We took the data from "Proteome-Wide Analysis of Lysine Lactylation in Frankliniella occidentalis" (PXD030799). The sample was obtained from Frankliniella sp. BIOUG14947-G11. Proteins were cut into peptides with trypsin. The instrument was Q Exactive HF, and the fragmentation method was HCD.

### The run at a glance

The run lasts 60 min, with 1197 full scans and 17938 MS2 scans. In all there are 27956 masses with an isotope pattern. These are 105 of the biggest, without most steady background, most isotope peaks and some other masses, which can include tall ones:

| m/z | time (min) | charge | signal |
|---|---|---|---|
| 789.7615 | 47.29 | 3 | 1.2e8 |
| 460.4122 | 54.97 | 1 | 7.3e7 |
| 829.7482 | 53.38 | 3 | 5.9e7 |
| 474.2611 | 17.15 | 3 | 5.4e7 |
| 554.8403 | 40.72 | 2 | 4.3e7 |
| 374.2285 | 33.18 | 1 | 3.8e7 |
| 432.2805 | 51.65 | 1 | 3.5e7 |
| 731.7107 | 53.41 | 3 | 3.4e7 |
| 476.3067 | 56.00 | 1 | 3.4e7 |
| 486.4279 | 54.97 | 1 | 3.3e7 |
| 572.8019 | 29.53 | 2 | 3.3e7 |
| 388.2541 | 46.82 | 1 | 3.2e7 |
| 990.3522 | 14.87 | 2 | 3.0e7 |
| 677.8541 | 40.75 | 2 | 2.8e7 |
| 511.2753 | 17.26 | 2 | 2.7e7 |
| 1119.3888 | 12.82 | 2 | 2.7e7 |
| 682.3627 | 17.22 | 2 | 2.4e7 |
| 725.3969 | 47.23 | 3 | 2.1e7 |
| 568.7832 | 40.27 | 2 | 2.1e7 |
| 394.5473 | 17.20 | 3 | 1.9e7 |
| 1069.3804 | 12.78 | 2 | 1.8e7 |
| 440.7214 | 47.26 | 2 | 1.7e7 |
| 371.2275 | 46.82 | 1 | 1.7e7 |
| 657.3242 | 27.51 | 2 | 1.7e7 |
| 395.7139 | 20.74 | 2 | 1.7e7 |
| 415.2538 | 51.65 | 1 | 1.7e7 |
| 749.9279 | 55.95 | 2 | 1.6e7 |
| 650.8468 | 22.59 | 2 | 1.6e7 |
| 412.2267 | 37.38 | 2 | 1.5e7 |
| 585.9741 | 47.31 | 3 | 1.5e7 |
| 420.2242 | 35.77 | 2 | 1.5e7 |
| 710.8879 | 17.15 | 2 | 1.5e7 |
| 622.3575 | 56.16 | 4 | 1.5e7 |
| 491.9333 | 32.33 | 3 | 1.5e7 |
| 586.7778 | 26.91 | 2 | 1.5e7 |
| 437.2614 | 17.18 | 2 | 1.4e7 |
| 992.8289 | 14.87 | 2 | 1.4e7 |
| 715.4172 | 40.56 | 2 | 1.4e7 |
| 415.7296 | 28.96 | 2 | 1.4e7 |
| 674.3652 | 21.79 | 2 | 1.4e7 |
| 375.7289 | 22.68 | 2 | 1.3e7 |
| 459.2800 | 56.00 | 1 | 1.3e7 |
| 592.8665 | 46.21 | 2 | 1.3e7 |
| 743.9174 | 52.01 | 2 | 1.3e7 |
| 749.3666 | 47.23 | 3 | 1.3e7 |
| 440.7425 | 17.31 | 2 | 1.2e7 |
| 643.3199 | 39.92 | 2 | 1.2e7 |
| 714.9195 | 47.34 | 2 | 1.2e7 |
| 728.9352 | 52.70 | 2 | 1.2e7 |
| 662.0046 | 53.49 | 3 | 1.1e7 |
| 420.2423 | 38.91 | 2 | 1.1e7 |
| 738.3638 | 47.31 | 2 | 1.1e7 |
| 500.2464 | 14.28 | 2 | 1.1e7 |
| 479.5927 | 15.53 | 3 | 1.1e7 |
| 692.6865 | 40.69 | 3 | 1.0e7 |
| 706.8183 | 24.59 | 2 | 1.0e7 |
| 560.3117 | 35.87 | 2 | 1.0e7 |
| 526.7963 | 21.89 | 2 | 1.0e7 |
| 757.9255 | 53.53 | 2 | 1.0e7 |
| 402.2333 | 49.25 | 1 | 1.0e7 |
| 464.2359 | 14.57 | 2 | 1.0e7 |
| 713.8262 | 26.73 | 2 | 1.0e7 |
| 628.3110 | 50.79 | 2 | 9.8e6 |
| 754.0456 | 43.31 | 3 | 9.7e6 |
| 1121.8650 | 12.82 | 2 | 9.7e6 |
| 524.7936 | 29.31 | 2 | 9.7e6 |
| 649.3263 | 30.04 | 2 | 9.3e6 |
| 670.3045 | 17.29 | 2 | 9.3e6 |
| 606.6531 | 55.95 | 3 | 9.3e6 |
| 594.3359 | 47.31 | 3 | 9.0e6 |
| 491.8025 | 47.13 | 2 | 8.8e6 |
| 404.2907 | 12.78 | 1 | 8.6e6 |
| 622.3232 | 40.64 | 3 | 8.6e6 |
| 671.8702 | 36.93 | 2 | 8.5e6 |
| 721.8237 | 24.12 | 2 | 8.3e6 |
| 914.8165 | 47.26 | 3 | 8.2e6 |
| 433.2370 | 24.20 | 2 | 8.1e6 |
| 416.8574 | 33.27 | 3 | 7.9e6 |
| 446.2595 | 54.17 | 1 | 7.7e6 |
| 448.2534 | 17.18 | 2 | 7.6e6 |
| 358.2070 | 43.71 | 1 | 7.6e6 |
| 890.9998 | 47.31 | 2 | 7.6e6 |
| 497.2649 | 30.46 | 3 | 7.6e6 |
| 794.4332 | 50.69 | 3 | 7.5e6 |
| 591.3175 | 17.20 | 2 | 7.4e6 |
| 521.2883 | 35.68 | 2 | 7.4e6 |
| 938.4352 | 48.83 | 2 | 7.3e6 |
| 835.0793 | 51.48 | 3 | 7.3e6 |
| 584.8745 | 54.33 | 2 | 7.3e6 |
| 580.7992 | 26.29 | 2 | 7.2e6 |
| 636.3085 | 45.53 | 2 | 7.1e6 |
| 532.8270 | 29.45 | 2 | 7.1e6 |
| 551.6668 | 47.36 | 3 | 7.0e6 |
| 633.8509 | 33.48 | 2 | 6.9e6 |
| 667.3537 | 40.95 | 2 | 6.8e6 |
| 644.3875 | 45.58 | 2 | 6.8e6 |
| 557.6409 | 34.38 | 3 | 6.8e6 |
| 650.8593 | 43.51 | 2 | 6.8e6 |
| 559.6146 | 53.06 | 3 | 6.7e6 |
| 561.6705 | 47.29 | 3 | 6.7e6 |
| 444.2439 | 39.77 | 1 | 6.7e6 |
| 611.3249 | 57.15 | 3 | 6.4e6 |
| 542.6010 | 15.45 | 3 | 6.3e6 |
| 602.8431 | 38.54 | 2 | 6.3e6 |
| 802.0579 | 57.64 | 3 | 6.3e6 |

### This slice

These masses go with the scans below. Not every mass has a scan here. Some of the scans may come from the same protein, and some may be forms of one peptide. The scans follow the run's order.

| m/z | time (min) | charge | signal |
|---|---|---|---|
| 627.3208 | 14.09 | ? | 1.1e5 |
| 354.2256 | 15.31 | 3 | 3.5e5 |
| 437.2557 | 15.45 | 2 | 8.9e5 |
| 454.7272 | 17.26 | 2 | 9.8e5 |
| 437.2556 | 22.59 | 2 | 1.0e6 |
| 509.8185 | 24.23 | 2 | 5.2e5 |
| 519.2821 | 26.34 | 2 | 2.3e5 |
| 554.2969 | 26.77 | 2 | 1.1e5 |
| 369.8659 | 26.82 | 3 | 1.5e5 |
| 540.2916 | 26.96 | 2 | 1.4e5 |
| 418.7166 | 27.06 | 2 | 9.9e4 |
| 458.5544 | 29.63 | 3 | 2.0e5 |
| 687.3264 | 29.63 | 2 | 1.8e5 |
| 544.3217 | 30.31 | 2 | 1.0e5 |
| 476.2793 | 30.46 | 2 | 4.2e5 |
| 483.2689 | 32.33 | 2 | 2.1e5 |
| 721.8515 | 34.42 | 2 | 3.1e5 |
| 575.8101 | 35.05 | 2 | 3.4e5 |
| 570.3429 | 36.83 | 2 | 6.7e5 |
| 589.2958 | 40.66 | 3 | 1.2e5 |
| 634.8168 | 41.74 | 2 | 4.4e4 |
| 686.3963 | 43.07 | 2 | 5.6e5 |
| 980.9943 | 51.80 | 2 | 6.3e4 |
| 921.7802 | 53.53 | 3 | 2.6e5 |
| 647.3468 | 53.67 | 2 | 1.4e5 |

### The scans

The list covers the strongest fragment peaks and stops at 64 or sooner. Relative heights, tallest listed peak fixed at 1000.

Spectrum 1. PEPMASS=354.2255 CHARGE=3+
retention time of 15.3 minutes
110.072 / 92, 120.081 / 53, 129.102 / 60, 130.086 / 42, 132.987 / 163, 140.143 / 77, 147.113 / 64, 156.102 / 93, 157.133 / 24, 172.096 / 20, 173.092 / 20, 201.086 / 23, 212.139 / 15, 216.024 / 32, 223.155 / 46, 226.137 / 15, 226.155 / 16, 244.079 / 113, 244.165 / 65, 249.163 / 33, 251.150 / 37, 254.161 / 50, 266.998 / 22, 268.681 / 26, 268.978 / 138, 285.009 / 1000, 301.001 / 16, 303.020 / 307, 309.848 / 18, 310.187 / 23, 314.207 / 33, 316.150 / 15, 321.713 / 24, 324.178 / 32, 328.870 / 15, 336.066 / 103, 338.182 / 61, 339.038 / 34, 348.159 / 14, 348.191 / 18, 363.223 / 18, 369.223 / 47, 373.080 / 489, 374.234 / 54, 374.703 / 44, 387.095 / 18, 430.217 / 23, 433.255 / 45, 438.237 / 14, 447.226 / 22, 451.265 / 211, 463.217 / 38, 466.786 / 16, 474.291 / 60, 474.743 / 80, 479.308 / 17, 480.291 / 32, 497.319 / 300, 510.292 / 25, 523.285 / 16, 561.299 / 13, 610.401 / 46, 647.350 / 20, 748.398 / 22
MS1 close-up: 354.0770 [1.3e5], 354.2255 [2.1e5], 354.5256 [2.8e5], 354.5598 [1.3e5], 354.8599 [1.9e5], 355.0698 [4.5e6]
Assigned peaks: 110.072 imm H, 129.102 y(1)-H2O, 130.086 y(1)-NH3, 147.113 y(1), 226.137 b(3)²⁺, 226.155 y(2)-H2O, 244.165 y(2), 249.163 y(4)²⁺, 314.207 b(2), 374.234 y(6)²⁺, 433.255 b(3)-H2O, 451.265 b(3), 474.291 y(7)²⁺, 479.308 y(4)-H2O, 480.291 y(4)-NH3, 497.319 y(4), 610.401 y(5)
Best match: LK[Lactyl]HIPRPK
Estimated confidence: very likely
Other candidates: nothing close

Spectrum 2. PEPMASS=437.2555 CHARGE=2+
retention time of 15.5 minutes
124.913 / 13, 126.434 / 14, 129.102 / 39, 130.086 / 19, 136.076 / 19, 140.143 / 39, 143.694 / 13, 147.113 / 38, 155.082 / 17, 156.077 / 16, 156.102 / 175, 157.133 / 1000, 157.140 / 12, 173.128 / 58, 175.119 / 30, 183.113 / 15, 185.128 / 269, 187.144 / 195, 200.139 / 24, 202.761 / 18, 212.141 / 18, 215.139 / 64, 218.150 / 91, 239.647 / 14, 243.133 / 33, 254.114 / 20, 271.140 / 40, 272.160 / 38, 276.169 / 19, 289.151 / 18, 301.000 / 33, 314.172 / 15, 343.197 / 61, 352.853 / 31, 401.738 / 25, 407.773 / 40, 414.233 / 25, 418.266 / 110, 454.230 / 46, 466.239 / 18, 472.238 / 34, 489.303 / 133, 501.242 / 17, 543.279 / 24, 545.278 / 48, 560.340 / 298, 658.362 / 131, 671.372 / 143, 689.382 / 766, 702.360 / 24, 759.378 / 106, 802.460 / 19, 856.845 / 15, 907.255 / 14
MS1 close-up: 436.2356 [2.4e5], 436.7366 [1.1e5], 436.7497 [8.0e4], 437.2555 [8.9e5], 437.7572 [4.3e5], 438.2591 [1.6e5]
Assigned peaks: 129.102 y(1)-H2O, 130.086 y(1)-NH3, 147.113 y(1), 157.133 a(2), 185.128 b(2), 200.139 y(2)-H2O, 215.139 int. IE-CO, 218.150 y(2), 243.133 int. IE, 272.160 y(5)-NH3²⁺, 314.172 b(3), 343.197 int. AAK[Lactyl], 401.738 y(7)²⁺, 414.233 int. AAK[Lactyl]A, 418.266 y(3), 472.238 int. EAAK[Lactyl], 489.303 y(4), 560.340 y(5), 671.372 y(6)-H2O, 689.382 y(6), 802.460 y(7)
Best match: AIEAAK[Lactyl]AK
Estimated confidence: very likely
Other candidates: nothing close

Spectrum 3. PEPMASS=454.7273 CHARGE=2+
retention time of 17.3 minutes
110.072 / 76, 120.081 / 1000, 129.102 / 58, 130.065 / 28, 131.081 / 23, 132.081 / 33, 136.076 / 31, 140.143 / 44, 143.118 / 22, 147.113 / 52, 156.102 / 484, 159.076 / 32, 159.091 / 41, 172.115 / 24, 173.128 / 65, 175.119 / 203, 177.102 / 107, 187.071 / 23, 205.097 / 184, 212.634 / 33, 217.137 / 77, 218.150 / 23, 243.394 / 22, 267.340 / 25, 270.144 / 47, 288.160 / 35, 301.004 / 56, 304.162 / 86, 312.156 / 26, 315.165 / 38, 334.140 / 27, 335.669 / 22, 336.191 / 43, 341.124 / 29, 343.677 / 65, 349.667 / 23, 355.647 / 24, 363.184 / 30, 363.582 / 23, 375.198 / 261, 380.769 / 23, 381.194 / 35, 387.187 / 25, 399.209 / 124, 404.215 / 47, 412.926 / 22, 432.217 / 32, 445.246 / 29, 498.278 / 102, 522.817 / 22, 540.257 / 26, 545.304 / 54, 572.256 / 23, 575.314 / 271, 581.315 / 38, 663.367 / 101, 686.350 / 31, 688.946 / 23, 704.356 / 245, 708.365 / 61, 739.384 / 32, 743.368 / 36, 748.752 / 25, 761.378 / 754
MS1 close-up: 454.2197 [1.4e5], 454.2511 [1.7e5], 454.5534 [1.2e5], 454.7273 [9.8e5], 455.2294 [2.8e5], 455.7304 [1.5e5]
Assigned peaks: 120.081 imm F, 159.076 int. GE-CO, 175.119 y(1), 177.102 a(2), 187.071 int. GE, 205.097 b(2), 288.160 y(4)²⁺, 304.162 y(2), 334.140 b(3), 343.677 y(5)-H2O²⁺, 375.198 y(3), 381.194 y(6)²⁺, 387.187 int. GEK[Lactyl], 575.314 y(4), 686.350 y(5)-H2O, 704.356 y(5), 743.368 y(6)-H2O, 761.378 y(6)
Best match: FGEK[Lactyl]AER
Estimated confidence: very likely
Other candidates: nothing close

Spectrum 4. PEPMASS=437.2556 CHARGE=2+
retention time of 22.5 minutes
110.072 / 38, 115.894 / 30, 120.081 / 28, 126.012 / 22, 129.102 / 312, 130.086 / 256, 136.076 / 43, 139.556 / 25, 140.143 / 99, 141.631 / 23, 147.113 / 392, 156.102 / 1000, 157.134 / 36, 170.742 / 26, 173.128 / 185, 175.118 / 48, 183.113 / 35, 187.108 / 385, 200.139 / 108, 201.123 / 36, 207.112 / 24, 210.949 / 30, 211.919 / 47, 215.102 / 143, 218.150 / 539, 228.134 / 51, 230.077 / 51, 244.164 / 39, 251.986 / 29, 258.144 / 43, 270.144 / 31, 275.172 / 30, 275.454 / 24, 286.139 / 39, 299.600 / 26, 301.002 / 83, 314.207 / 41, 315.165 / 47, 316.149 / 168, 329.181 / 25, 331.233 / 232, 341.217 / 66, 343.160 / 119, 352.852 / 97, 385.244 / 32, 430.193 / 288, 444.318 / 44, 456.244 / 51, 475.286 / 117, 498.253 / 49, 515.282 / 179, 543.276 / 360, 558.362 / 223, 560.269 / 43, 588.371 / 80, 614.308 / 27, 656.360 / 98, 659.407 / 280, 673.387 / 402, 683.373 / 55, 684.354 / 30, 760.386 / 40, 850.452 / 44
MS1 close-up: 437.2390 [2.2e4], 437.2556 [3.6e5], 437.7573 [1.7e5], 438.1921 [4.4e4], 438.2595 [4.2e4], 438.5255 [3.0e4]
Assigned peaks: 129.102 y(1)-H2O, 130.086 y(1)-NH3, 147.113 y(1), 173.128 a(1), 200.139 y(2)-H2O, 201.123 y(2)-NH3, 218.150 y(2), 228.134 int. NI, 230.077 int. DN, 314.207 y(3)-NH3, 316.149 b(2), 331.233 y(3), 341.217 int. NII, 343.160 int. DNI, 430.193 b(3), 444.318 y(4), 456.244 int. DNII, 515.282 a(4), 543.276 b(4), 558.362 y(5), 656.360 b(5), 673.387 y(6)
Best match: K[Lactyl]DNIIAK
Estimated confidence: very likely
Other candidates: nothing close

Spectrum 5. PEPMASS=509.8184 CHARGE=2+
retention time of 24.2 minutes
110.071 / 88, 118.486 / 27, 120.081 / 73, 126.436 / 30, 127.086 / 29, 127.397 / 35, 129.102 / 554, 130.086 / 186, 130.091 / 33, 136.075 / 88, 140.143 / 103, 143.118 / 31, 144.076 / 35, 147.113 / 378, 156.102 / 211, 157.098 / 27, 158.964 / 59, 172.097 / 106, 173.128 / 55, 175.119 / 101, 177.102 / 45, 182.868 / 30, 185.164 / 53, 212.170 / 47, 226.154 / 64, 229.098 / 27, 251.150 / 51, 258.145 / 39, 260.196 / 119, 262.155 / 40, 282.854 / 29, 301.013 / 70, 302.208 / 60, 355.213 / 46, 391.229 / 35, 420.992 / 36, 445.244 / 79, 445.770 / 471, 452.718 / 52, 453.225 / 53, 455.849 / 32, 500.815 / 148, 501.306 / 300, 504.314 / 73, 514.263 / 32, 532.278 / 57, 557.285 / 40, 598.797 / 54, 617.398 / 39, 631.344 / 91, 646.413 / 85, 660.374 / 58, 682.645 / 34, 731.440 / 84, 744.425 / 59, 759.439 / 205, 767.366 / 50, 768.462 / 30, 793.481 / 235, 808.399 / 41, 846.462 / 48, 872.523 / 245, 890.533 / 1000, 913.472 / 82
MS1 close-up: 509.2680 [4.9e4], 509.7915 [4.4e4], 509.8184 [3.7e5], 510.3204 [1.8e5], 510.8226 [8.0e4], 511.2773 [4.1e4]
Assigned peaks: 120.081 imm F, 129.102 y(1)-H2O, 130.086 y(1)-NH3, 147.113 y(1), 226.154 b(2), 260.196 y(2), 355.213 b(3)-H2O, 445.244 int. PFK[Lactyl], 445.770 y(7)²⁺, 500.815 prec-H2O²⁺, 501.306 prec-NH3²⁺, 532.278 int. PFK[Lactyl]S, 631.344 int. PFK[Lactyl]SV, 646.413 y(5), 660.374 b(5), 731.440 a(6), 744.425 int. PFK[Lactyl]SVL, 759.439 b(6), 793.481 y(6), 872.523 b(7), 890.533 y(7)
Best match: KPFK[Lactyl]SVLK
Estimated confidence: very likely
Other candidates: nothing close

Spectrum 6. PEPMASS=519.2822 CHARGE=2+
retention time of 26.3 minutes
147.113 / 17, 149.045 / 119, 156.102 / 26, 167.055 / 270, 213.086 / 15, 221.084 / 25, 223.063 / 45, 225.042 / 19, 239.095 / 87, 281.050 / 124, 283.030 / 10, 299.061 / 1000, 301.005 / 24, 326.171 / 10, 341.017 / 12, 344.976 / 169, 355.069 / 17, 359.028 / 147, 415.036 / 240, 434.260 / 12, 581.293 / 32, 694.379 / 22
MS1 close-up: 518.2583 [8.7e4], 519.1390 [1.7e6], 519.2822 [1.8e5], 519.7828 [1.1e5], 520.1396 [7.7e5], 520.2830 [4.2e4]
Assigned peaks: 147.113 y(1), 213.086 b(2)-H2O, 326.171 b(3)-H2O, 434.260 y(3), 581.293 y(4), 694.379 y(5)
Best match: ETILM[Oxidation]SK[Lactyl]K
Estimated confidence: toss-up
Other candidates: nothing close

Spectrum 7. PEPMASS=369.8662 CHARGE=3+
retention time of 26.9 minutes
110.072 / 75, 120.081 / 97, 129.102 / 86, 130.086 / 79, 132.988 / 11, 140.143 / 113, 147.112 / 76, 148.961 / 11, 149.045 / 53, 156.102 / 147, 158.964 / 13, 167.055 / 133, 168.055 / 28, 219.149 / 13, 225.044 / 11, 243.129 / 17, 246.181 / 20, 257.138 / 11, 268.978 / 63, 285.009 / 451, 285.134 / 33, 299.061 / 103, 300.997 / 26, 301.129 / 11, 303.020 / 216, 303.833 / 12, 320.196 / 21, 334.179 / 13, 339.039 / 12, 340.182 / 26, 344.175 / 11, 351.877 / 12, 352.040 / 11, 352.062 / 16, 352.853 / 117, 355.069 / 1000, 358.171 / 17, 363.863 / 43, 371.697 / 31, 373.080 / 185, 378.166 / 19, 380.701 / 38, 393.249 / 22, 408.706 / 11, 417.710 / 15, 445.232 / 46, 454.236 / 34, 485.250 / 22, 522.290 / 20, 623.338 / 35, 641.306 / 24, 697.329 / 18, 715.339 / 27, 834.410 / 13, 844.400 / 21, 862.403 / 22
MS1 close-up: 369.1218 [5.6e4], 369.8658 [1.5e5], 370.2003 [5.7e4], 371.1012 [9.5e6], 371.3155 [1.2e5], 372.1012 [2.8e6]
Assigned peaks: 110.072 imm H, 120.081 imm F, 129.102 y(1)-H2O, 130.086 y(1)-NH3, 147.112 y(1), 243.129 b(3)²⁺, 246.181 y(2), 320.196 a(2), 358.171 b(5)²⁺, 363.863 prec-H2O³⁺, 371.697 y(6)-H2O²⁺, 378.166 int. TEF, 380.701 y(6)²⁺, 393.249 y(3), 445.232 y(7)-H2O²⁺, 454.236 y(7)²⁺, 485.250 b(3), 522.290 y(4), 623.338 y(5), 697.329 b(5)-H2O, 715.339 b(5), 834.410 a(6), 844.400 b(6)-H2O, 862.403 b(6)
Best match: K[Lactyl]FHTEFVK
Estimated confidence: very likely
Other candidates: nothing close

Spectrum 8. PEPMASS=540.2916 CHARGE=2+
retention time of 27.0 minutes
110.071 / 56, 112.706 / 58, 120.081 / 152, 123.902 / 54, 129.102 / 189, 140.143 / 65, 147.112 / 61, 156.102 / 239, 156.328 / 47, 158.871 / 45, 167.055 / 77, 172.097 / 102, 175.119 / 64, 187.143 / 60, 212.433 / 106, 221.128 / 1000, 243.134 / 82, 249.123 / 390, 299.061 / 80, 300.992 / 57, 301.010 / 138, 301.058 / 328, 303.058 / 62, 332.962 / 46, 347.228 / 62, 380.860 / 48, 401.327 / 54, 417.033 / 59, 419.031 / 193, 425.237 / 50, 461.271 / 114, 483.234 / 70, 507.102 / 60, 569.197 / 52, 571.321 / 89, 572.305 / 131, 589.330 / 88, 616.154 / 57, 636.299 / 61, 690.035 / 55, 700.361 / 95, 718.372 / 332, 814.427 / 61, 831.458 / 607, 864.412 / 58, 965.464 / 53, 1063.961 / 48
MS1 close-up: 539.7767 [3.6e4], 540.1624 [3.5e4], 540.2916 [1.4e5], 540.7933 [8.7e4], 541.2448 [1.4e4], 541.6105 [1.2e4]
Assigned peaks: 120.081 imm F, 129.102 y(1)-H2O, 147.112 y(1), 221.128 a(2), 243.134 int. LE, 249.123 b(2), 347.228 y(2), 461.271 y(3), 571.321 y(4)-H2O, 572.305 y(4)-NH3, 589.330 y(4), 700.361 y(5)-H2O, 718.372 y(5), 814.427 y(6)-NH3, 831.458 y(6)
Best match: TFLEQNK[Lactyl]K
Estimated confidence: very likely
Other candidates: nothing close

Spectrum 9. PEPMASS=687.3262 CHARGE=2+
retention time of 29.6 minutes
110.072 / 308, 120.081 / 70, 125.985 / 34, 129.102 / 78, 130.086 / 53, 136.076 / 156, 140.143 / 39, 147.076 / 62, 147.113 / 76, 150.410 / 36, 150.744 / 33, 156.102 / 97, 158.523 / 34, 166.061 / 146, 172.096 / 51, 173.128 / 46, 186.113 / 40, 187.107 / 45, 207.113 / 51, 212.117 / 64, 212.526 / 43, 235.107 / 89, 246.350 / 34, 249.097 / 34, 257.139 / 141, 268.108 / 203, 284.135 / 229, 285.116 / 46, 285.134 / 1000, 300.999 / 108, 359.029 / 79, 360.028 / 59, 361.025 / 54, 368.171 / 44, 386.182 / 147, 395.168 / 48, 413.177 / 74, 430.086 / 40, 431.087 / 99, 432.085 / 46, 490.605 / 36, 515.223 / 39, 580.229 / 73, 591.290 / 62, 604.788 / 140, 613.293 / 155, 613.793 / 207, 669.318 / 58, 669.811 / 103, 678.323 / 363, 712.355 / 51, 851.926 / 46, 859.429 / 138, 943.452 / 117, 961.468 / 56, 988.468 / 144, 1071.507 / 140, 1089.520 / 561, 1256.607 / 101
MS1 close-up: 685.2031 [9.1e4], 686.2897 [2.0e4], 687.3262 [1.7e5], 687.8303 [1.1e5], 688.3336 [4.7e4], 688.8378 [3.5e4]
Assigned peaks: 110.072 imm H, 120.081 imm F, 147.076 y(1), 257.139 a(2), 284.135 y(2), 285.134 b(2), 368.171 b(3)-H2O, 386.182 b(3), 395.168 y(3)-H2O, 413.177 y(3), 515.223 b(4), 604.788 y(9)-H2O²⁺, 613.293 y(4), 613.793 y(9)²⁺, 678.323 prec-H2O²⁺, 712.355 y(5), 859.429 y(6), 961.468 b(7), 988.468 y(7), 1071.507 y(8)-H2O, 1089.520 y(8)
Best match: FHTEFVK[Lactyl]EHQ
Estimated confidence: very likely
Other candidates: nothing close

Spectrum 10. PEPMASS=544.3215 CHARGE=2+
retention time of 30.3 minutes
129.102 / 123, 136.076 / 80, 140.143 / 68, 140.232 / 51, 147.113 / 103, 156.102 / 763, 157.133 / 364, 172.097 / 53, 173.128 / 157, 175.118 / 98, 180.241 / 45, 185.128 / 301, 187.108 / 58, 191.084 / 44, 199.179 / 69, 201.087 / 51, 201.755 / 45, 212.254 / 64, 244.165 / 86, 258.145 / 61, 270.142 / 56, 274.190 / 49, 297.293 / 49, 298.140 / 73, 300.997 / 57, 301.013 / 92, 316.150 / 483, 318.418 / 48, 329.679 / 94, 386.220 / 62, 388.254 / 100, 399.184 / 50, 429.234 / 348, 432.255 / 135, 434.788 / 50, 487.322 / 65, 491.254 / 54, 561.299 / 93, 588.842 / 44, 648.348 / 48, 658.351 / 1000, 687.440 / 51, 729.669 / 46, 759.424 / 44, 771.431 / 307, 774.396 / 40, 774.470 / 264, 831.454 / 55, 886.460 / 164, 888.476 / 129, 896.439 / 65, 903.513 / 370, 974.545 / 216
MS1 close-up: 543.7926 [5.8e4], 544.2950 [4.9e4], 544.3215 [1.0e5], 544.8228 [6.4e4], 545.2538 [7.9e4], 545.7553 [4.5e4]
Assigned peaks: 129.102 y(1)-H2O, 147.113 y(1), 157.133 a(2), 185.128 b(2), 244.165 y(4)²⁺, 388.254 y(3), 487.322 y(4), 687.440 y(5), 774.470 y(6), 903.513 y(7), 974.545 y(8)
Best match: LAESK[Lactyl]VQIK
Estimated confidence: very likely
Other candidates: nothing close

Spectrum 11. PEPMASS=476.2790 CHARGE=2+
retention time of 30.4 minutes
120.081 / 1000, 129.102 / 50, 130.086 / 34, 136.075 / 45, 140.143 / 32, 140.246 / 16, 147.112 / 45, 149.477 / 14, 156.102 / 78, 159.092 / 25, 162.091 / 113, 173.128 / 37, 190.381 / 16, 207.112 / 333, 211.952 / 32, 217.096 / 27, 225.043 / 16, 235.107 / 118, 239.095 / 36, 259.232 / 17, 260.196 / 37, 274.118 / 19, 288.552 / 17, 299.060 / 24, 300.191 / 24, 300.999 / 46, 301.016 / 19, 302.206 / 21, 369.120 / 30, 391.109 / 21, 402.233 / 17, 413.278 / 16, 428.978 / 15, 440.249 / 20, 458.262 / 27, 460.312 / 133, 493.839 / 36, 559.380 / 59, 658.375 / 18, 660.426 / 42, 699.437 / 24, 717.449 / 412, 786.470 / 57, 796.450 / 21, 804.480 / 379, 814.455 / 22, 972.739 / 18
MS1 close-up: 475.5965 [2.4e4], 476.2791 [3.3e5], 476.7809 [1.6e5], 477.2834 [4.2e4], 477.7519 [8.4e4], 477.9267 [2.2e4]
Assigned peaks: 120.081 imm F, 129.102 y(1)-H2O, 130.086 y(1)-NH3, 147.112 y(1), 207.112 a(2), 217.096 b(2)-H2O, 235.107 b(2), 260.196 y(2), 274.118 b(3)-H2O, 300.191 int. VK[Lactyl], 413.278 int. VK[Lactyl]L, 458.262 int. GTVK[Lactyl], 460.312 y(3), 559.380 y(4), 660.426 y(5), 699.437 y(6)-H2O, 717.449 y(6), 786.470 y(7)-H2O, 804.480 y(7)
Best match: FSGTVK[Lactyl]LK
Estimated confidence: very likely
Other candidates: nothing close

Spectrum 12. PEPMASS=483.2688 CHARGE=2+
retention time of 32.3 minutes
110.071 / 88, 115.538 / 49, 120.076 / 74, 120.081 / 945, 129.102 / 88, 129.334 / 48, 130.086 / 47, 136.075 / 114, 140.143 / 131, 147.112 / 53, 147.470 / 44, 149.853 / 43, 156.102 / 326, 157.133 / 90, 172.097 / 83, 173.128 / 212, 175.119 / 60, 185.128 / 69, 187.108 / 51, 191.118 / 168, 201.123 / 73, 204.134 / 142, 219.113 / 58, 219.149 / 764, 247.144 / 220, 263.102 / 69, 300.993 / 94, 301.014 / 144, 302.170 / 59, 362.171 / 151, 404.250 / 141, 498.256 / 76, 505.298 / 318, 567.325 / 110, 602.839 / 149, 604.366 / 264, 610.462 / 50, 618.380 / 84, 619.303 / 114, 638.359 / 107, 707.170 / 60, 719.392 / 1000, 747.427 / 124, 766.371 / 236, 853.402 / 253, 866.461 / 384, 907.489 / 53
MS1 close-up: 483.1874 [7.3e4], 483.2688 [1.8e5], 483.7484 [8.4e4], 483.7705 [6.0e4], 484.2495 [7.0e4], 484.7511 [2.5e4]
Assigned peaks: 120.081 imm F, 129.102 y(1)-H2O, 130.086 y(1)-NH3, 147.112 y(1), 173.128 int. VT-CO, 187.108 y(2)-NH3, 201.123 int. VT, 204.134 y(2), 219.149 a(2), 247.144 b(2), 263.102 int. FD, 302.170 int. TK[Lactyl], 362.171 b(3), 404.250 y(3), 505.298 y(4), 604.366 y(5), 719.392 y(6), 866.461 y(7)
Best match: VFDVTK[Lactyl]GK
Estimated confidence: very likely
Other candidates: nothing close

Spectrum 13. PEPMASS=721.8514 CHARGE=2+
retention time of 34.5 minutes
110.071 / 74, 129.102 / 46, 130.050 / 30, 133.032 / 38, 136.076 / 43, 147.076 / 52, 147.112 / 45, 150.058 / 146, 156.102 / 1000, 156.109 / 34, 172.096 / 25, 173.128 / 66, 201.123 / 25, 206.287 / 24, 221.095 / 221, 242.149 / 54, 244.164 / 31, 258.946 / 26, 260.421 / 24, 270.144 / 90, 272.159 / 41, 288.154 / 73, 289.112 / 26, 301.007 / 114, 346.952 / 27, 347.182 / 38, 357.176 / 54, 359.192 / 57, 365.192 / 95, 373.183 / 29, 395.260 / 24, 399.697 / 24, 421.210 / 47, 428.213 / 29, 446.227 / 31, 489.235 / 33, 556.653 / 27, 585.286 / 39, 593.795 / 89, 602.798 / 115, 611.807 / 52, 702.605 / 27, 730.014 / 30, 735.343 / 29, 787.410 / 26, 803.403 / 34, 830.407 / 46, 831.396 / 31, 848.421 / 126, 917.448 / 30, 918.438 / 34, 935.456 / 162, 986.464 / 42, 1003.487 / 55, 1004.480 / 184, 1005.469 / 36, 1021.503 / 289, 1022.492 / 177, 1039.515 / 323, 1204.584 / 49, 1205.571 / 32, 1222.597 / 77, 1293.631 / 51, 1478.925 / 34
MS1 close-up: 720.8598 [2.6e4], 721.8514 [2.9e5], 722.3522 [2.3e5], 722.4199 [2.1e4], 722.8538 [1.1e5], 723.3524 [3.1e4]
Assigned peaks: 110.071 imm H, 150.058 y(1), 221.095 y(2), 270.144 int. ISS-H2O, 272.159 int. TGI, 288.154 int. ISS, 347.182 b(3)-H2O, 359.192 int. SK[Lactyl]A, 365.192 b(3), 421.210 y(3), 446.227 int. SSK[Lactyl]A, 602.798 b(11)-H2O²⁺, 611.807 b(11)²⁺, 735.343 b(7), 830.407 b(8)-H2O, 831.396 b(8)-NH3, 848.421 b(8), 917.448 b(9)-H2O, 918.438 b(9)-NH3, 935.456 b(9), 1004.480 b(10)-H2O, 1005.469 b(10)-NH3, 1022.492 b(10), 1204.584 b(11)-H2O, 1205.571 b(11)-NH3, 1222.597 b(11), 1293.631 b(12)
Best match: QVHPDTGISSK[Lactyl]AM
Estimated confidence: very likely
Other candidates: nothing close

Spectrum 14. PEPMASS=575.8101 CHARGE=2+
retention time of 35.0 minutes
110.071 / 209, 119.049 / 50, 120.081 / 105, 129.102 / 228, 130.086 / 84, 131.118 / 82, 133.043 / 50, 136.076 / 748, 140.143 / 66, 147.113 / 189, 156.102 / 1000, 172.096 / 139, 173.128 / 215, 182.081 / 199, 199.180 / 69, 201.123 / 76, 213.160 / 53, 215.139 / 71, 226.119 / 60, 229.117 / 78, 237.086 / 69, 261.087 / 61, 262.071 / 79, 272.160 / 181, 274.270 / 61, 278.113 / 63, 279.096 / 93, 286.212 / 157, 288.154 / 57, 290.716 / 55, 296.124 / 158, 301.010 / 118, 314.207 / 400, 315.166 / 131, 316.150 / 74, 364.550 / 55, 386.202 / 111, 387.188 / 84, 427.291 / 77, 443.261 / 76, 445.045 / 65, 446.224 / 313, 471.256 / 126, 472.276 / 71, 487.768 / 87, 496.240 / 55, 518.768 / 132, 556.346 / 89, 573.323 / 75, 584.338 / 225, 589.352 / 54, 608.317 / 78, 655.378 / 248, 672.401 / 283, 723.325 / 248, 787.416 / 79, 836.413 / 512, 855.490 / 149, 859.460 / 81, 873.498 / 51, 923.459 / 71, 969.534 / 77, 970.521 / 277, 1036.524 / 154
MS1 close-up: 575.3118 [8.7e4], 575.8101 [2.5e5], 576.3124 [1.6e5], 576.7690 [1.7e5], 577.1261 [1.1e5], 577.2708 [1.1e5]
Assigned peaks: 136.076 imm Y, 182.081 y(1), 226.119 b(2)-H2O, 278.113 y(2)-H2O, 279.096 y(2)-NH3, 296.124 y(2), 386.202 int. AK[Lactyl]N, 443.261 a(4), 471.256 b(4), 496.240 y(3), 556.346 a(5), 584.338 b(5), 655.378 b(6), 855.490 b(7), 969.534 b(8)
Best match: KDNIIAK[Lactyl]NY
Estimated confidence: very likely
Other candidates: nothing close

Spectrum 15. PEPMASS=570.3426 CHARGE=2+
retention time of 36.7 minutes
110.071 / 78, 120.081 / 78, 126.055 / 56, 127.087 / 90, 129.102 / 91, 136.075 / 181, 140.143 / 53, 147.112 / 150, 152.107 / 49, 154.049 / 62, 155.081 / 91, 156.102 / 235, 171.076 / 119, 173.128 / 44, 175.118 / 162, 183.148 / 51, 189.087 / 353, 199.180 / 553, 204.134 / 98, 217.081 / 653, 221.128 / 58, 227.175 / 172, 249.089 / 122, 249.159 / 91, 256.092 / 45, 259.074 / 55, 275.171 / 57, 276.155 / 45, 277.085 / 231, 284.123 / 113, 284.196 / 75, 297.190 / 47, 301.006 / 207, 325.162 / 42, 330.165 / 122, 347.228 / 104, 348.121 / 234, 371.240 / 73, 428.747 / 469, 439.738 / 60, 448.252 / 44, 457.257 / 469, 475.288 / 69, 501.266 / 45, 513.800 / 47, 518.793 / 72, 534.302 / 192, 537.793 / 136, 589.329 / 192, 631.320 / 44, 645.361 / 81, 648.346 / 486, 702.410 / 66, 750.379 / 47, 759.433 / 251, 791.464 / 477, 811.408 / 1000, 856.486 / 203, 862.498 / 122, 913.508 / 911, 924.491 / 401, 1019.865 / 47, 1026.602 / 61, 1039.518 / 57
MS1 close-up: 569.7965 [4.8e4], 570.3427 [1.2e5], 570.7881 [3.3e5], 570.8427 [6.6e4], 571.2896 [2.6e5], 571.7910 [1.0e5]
Assigned peaks: 129.102 y(1)-H2O, 147.112 y(1), 199.180 a(2), 204.134 y(2), 227.175 b(2), 275.171 y(3), 284.196 b(3), 428.747 y(8)²⁺, 457.257 y(9)²⁺, 475.288 y(4), 513.800 y(10)²⁺, 589.329 y(5), 702.410 y(6), 759.433 y(7), 856.486 y(8), 913.508 y(9)
Best match: LLGPGLNK[Lactyl]AGK
Estimated confidence: very likely
Other candidates: nothing close

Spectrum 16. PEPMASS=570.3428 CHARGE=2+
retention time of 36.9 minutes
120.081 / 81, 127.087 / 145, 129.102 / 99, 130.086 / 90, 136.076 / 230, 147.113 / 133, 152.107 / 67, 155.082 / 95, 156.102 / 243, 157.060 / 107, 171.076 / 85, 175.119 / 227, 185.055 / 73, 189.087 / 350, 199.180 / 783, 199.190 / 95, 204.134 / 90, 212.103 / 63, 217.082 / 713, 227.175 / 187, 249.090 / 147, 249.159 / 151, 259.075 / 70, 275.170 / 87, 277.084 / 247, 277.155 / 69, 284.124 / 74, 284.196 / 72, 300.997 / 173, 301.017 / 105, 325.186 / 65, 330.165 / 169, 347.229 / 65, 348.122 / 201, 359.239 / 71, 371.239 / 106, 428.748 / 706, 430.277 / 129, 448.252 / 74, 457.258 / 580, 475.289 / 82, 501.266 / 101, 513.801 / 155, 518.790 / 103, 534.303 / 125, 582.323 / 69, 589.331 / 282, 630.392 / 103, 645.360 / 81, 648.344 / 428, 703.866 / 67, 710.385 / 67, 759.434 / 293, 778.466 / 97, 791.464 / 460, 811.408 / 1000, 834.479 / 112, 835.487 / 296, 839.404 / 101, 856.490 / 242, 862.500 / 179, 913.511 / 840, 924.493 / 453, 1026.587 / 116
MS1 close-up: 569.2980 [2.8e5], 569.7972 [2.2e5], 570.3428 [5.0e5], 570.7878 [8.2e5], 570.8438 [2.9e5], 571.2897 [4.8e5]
Same precursor as scan 15 and at about the same time. The peaks in common include scan 15's y(4), y(5), y(7), y(8), y(8)²⁺, y(9), y(9)²⁺ and y(10)²⁺.
Assigned peaks: 129.102 y(1)-H2O, 130.086 y(1)-NH3, 147.113 y(1), 199.180 a(2), 204.134 y(2), 212.103 int. GPG, 227.175 b(2), 275.170 y(3), 284.196 b(3), 325.186 int. LGPG, 428.748 y(8)²⁺, 457.258 y(9)²⁺, 475.289 y(4), 513.801 y(10)²⁺, 582.323 int. PGLNK[Lactyl], 589.331 y(5), 759.434 y(7), 856.490 y(8), 913.511 y(9), 1026.587 y(10)
Best match: LLGPGLNK[Lactyl]AGK
Estimated confidence: very likely
Other candidates: nothing close

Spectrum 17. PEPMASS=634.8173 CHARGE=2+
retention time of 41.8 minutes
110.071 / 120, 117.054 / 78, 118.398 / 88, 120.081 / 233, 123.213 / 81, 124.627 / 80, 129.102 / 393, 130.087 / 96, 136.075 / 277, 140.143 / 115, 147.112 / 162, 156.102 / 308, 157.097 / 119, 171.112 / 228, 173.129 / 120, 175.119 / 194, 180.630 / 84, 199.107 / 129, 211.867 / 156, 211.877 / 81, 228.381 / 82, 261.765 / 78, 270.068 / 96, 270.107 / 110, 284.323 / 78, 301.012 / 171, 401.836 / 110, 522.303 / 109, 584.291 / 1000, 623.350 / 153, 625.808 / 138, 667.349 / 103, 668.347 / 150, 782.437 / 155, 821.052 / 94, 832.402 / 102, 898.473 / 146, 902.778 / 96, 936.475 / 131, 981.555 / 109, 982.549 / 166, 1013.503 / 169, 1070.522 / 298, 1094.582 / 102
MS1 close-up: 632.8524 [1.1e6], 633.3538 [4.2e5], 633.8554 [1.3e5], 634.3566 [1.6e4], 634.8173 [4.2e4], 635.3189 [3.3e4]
Assigned peaks: 120.081 imm F, 171.112 a(2), 175.119 y(1), 199.107 b(2), 270.107 int. PGD, 522.303 y(3), 584.291 y(9)²⁺, 623.350 y(4), 625.808 prec-H2O²⁺, 898.473 y(6), 1013.503 y(7), 1070.522 y(8)
Best match: TPGDFQTK[Lactyl]FR
Estimated confidence: very likely
Other candidates: nothing close

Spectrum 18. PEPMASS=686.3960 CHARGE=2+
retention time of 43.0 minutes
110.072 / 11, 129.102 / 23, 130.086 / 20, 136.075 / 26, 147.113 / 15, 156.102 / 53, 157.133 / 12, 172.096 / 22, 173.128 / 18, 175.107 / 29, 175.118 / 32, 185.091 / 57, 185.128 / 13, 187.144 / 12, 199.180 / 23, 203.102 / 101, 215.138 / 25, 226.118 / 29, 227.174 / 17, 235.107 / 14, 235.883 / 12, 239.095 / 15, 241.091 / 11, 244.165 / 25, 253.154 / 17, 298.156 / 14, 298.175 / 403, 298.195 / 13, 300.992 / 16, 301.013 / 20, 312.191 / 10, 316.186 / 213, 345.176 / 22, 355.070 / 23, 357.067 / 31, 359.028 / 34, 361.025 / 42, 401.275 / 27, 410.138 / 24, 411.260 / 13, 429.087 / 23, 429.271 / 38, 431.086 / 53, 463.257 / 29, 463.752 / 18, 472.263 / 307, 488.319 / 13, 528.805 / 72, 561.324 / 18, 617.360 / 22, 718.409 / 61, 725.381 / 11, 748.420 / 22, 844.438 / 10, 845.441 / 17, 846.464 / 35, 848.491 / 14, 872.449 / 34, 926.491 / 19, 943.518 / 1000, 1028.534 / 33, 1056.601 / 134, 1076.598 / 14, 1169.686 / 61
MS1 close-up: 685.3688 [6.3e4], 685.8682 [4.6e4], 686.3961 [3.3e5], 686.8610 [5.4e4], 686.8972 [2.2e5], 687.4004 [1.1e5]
Assigned peaks: 175.107 a(2), 175.118 y(1), 185.091 b(2)-H2O, 187.144 int. TI-CO, 199.180 int. IL-CO, 203.102 b(2), 215.138 int. TI, 226.118 int. PQ, 227.174 int. IL, 298.175 b(3)-H2O, 316.186 b(3), 401.275 a(4), 411.260 b(4)-H2O, 429.271 b(4), 463.257 y(7)-H2O²⁺, 463.752 y(7)-NH3²⁺, 472.263 y(7)²⁺, 488.319 y(3), 528.805 y(8)²⁺, 617.360 y(4), 718.409 y(5), 846.464 y(6), 926.491 y(7)-NH3, 943.518 y(7), 1056.601 y(8), 1169.686 y(9)
Best match: TTILPQTEK[Lactyl]LR
Estimated confidence: very likely
Other candidates: nothing close

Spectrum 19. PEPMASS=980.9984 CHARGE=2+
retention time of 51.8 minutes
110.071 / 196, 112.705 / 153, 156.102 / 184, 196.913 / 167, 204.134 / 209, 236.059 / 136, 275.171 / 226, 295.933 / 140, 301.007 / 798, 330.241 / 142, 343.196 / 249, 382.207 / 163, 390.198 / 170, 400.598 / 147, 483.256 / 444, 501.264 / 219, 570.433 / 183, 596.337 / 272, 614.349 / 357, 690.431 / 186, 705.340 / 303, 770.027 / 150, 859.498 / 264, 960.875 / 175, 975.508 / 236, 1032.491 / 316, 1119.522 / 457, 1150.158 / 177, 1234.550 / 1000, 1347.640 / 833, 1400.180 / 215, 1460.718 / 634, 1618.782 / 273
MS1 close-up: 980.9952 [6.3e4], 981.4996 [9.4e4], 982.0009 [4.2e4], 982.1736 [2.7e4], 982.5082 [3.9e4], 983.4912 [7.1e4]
Assigned peaks: 204.134 y(2), 275.171 y(3), 343.196 b(4), 390.198 y(4), 483.256 b(6)-H2O, 501.264 b(6), 596.337 b(7)-H2O, 614.349 b(7), 705.340 y(6), 1032.491 y(9), 1119.522 y(10), 1234.550 y(11), 1347.640 y(12), 1460.718 y(13), 1618.782 y(15)
Best match: AGITSALLDSAQQK[Lactyl]DDAGK
Estimated confidence: very likely
Other candidates: nothing close

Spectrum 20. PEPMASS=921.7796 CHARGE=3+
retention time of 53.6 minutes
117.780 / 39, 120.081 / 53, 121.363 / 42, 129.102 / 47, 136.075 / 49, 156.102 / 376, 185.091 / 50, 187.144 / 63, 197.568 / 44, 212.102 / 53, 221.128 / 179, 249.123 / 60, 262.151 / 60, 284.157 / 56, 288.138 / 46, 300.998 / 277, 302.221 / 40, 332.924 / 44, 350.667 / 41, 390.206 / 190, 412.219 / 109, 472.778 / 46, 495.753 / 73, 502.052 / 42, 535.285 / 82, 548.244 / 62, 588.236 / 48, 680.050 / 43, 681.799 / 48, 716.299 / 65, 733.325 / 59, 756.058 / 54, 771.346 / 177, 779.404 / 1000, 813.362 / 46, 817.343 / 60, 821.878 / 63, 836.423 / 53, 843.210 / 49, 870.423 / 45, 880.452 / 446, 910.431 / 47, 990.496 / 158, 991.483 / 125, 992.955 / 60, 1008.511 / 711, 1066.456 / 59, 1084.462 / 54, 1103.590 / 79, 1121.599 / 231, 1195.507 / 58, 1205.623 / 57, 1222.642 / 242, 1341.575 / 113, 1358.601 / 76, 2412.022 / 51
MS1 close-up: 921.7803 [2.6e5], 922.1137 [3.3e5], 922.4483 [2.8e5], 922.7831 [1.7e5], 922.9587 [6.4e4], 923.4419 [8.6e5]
Assigned peaks: 120.081 imm F, 136.075 imm Y, 221.128 a(2), 249.123 b(2), 262.151 y(2), 390.206 y(7)²⁺, 495.753 y(9)-H2O²⁺, 535.285 y(5), 548.244 b(5), 588.236 b(6)-NH3, 716.299 b(7)-NH3, 733.325 b(7), 771.346 b(13)²⁺, 779.404 y(7), 813.362 b(14)-NH3²⁺, 817.343 b(8)-NH3, 821.878 b(14)²⁺, 880.452 y(8), 990.496 y(9)-H2O, 991.483 y(9)-NH3, 1008.511 y(9), 1066.456 b(10)-H2O, 1084.462 b(10), 1103.590 y(10)-H2O, 1121.599 y(10), 1195.507 b(11)-H2O, 1205.623 y(11)-NH3, 1222.642 y(11), 1341.575 b(12)
Best match: TFGNQGQTSYEQK[Lactyl]TIQTPFSSVSR
Estimated confidence: very likely
Other candidates: nothing close

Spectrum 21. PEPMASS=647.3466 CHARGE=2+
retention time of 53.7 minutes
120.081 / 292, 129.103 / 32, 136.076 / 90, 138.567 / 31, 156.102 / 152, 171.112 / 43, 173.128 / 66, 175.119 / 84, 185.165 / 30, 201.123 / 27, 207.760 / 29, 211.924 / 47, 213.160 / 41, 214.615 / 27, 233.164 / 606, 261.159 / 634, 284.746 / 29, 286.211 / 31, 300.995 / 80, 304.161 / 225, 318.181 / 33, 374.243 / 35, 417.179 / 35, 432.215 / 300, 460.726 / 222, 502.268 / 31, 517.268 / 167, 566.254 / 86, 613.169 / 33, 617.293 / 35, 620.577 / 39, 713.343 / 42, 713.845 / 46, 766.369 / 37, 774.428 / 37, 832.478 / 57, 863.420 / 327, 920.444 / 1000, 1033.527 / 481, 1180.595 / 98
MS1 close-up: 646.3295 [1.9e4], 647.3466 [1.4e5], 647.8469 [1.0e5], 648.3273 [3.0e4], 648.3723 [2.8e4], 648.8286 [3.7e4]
Assigned peaks: 120.081 imm F, 171.112 int. LG, 175.119 y(1), 233.164 a(2), 261.159 b(2), 304.161 y(2), 318.181 int. FLG, 374.243 b(3), 432.215 y(6)²⁺, 460.726 y(7)²⁺, 502.268 int. GPK[Lactyl]F, 517.268 y(8)²⁺, 566.254 y(4), 766.369 y(5), 863.420 y(6), 920.444 y(7), 1033.527 y(8), 1180.595 y(9)
Best match: IFLGPK[Lactyl]FDER
Estimated confidence: very likely
Other candidates: nothing close

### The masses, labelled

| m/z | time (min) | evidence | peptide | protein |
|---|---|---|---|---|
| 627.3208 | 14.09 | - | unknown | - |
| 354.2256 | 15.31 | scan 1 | LK[Lactyl]HIPRPK | Large ribosomal subunit protein uL1 (A0A9C6TWX5) |
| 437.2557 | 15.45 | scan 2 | AIEAAK[Lactyl]AK | alanine transaminase (A0A9C6XR38) |
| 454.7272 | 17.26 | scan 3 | FGEK[Lactyl]AER | Phenoloxidase 2 (A0A6J1SG99) |
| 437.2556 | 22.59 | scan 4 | K[Lactyl]DNIIAK | 40S ribosomal protein S21 (A0A6J1TFI2) |
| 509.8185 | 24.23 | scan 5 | KPFK[Lactyl]SVLK | a variant or close relative of alanine transaminase (A0A9C6XR38) |
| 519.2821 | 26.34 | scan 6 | ETILM[Oxidation]SK[Lactyl]K (only a guess) | Elongation factor Tu (A0A6J1S8S7), if the peptide is right |
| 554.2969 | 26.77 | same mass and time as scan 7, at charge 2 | K[Lactyl]FHTEFVK | alanine transaminase (A0A9C6XR38) |
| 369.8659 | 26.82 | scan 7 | K[Lactyl]FHTEFVK | alanine transaminase (A0A9C6XR38) |
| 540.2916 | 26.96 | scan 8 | TFLEQNK[Lactyl]K | Phosphoserine aminotransferase (A0A9C6X0L2) |
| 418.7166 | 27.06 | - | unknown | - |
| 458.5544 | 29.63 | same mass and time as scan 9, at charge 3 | FHTEFVK[Lactyl]EHQ | alanine transaminase (A0A9C6XR38) |
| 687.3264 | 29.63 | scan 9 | FHTEFVK[Lactyl]EHQ | alanine transaminase (A0A9C6XR38) |
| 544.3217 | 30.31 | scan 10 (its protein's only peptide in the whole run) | LAESK[Lactyl]VQIK | 4-hydroxyphenylpyruvate dioxygenase (A0A6J1TDW9) (rests on one peptide) |
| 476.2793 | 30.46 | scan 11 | FSGTVK[Lactyl]LK | Large ribosomal subunit protein uL1 (A0A9C6TWX5) |
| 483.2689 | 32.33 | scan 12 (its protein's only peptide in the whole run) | VFDVTK[Lactyl]GK | Membrane-associated progesterone receptor component 1 (A0A6J1SBZ2) (rests on one peptide) |
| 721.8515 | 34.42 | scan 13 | QVHPDTGISSK[Lactyl]AM | Histone H2B (A0AAE1I2H5) |
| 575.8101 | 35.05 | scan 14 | KDNIIAK[Lactyl]NY | 40S ribosomal protein S21 (A0A6J1TFI2) |
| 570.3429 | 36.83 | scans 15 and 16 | LLGPGLNK[Lactyl]AGK | Large ribosomal subunit protein uL1 (A0A9C6TWX5) |
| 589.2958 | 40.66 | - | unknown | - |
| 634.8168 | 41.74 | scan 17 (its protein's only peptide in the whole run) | TPGDFQTK[Lactyl]FR | Transporter (A0AAE1HUJ8) (rests on one peptide) |
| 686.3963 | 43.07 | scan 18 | TTILPQTEK[Lactyl]LR | alanine transaminase (A0A9C6XR38) |
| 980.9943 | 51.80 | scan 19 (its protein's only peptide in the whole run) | AGITSALLDSAQQK[Lactyl]DDAGK | Glutaredoxin-related protein 5, mitochondrial (A0A6J1TI35) (rests on one peptide) |
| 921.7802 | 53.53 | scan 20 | TFGNQGQTSYEQK[Lactyl]TIQTPFSSVSR | Pupal cuticle protein G1A-like (A0A9C6WRX8) |
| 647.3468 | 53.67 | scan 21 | IFLGPK[Lactyl]FDER | Phenoloxidase 2 (A0A6J1SG99) |

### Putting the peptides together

- Scans 1, 11, 15 and 16: 3 peptides of Large ribosomal subunit protein uL1 (LOC113206146, A0A9C6TWX5, Frankliniella occidentalis). These scans cover residues 50-63 and 124-134 of its 218 residues.
- Scans 2, 5, 7, 9 and 18: 5 peptides of alanine transaminase (LOC113203481, A0A9C6XR38, Frankliniella occidentalis) or of its close relatives.
- Scans 3 and 21: 2 peptides of Phenoloxidase 2 (LOC113205978, A0A6J1SG99, Frankliniella occidentalis). These scans cover residues 79-85 and 532-541 of its 720 residues.
- Scans 4 and 14: 2 peptides of 40S ribosomal protein S21 (LOC113215133, A0A6J1TFI2, Frankliniella occidentalis). These scans cover residues 75-83 of its 83 residues.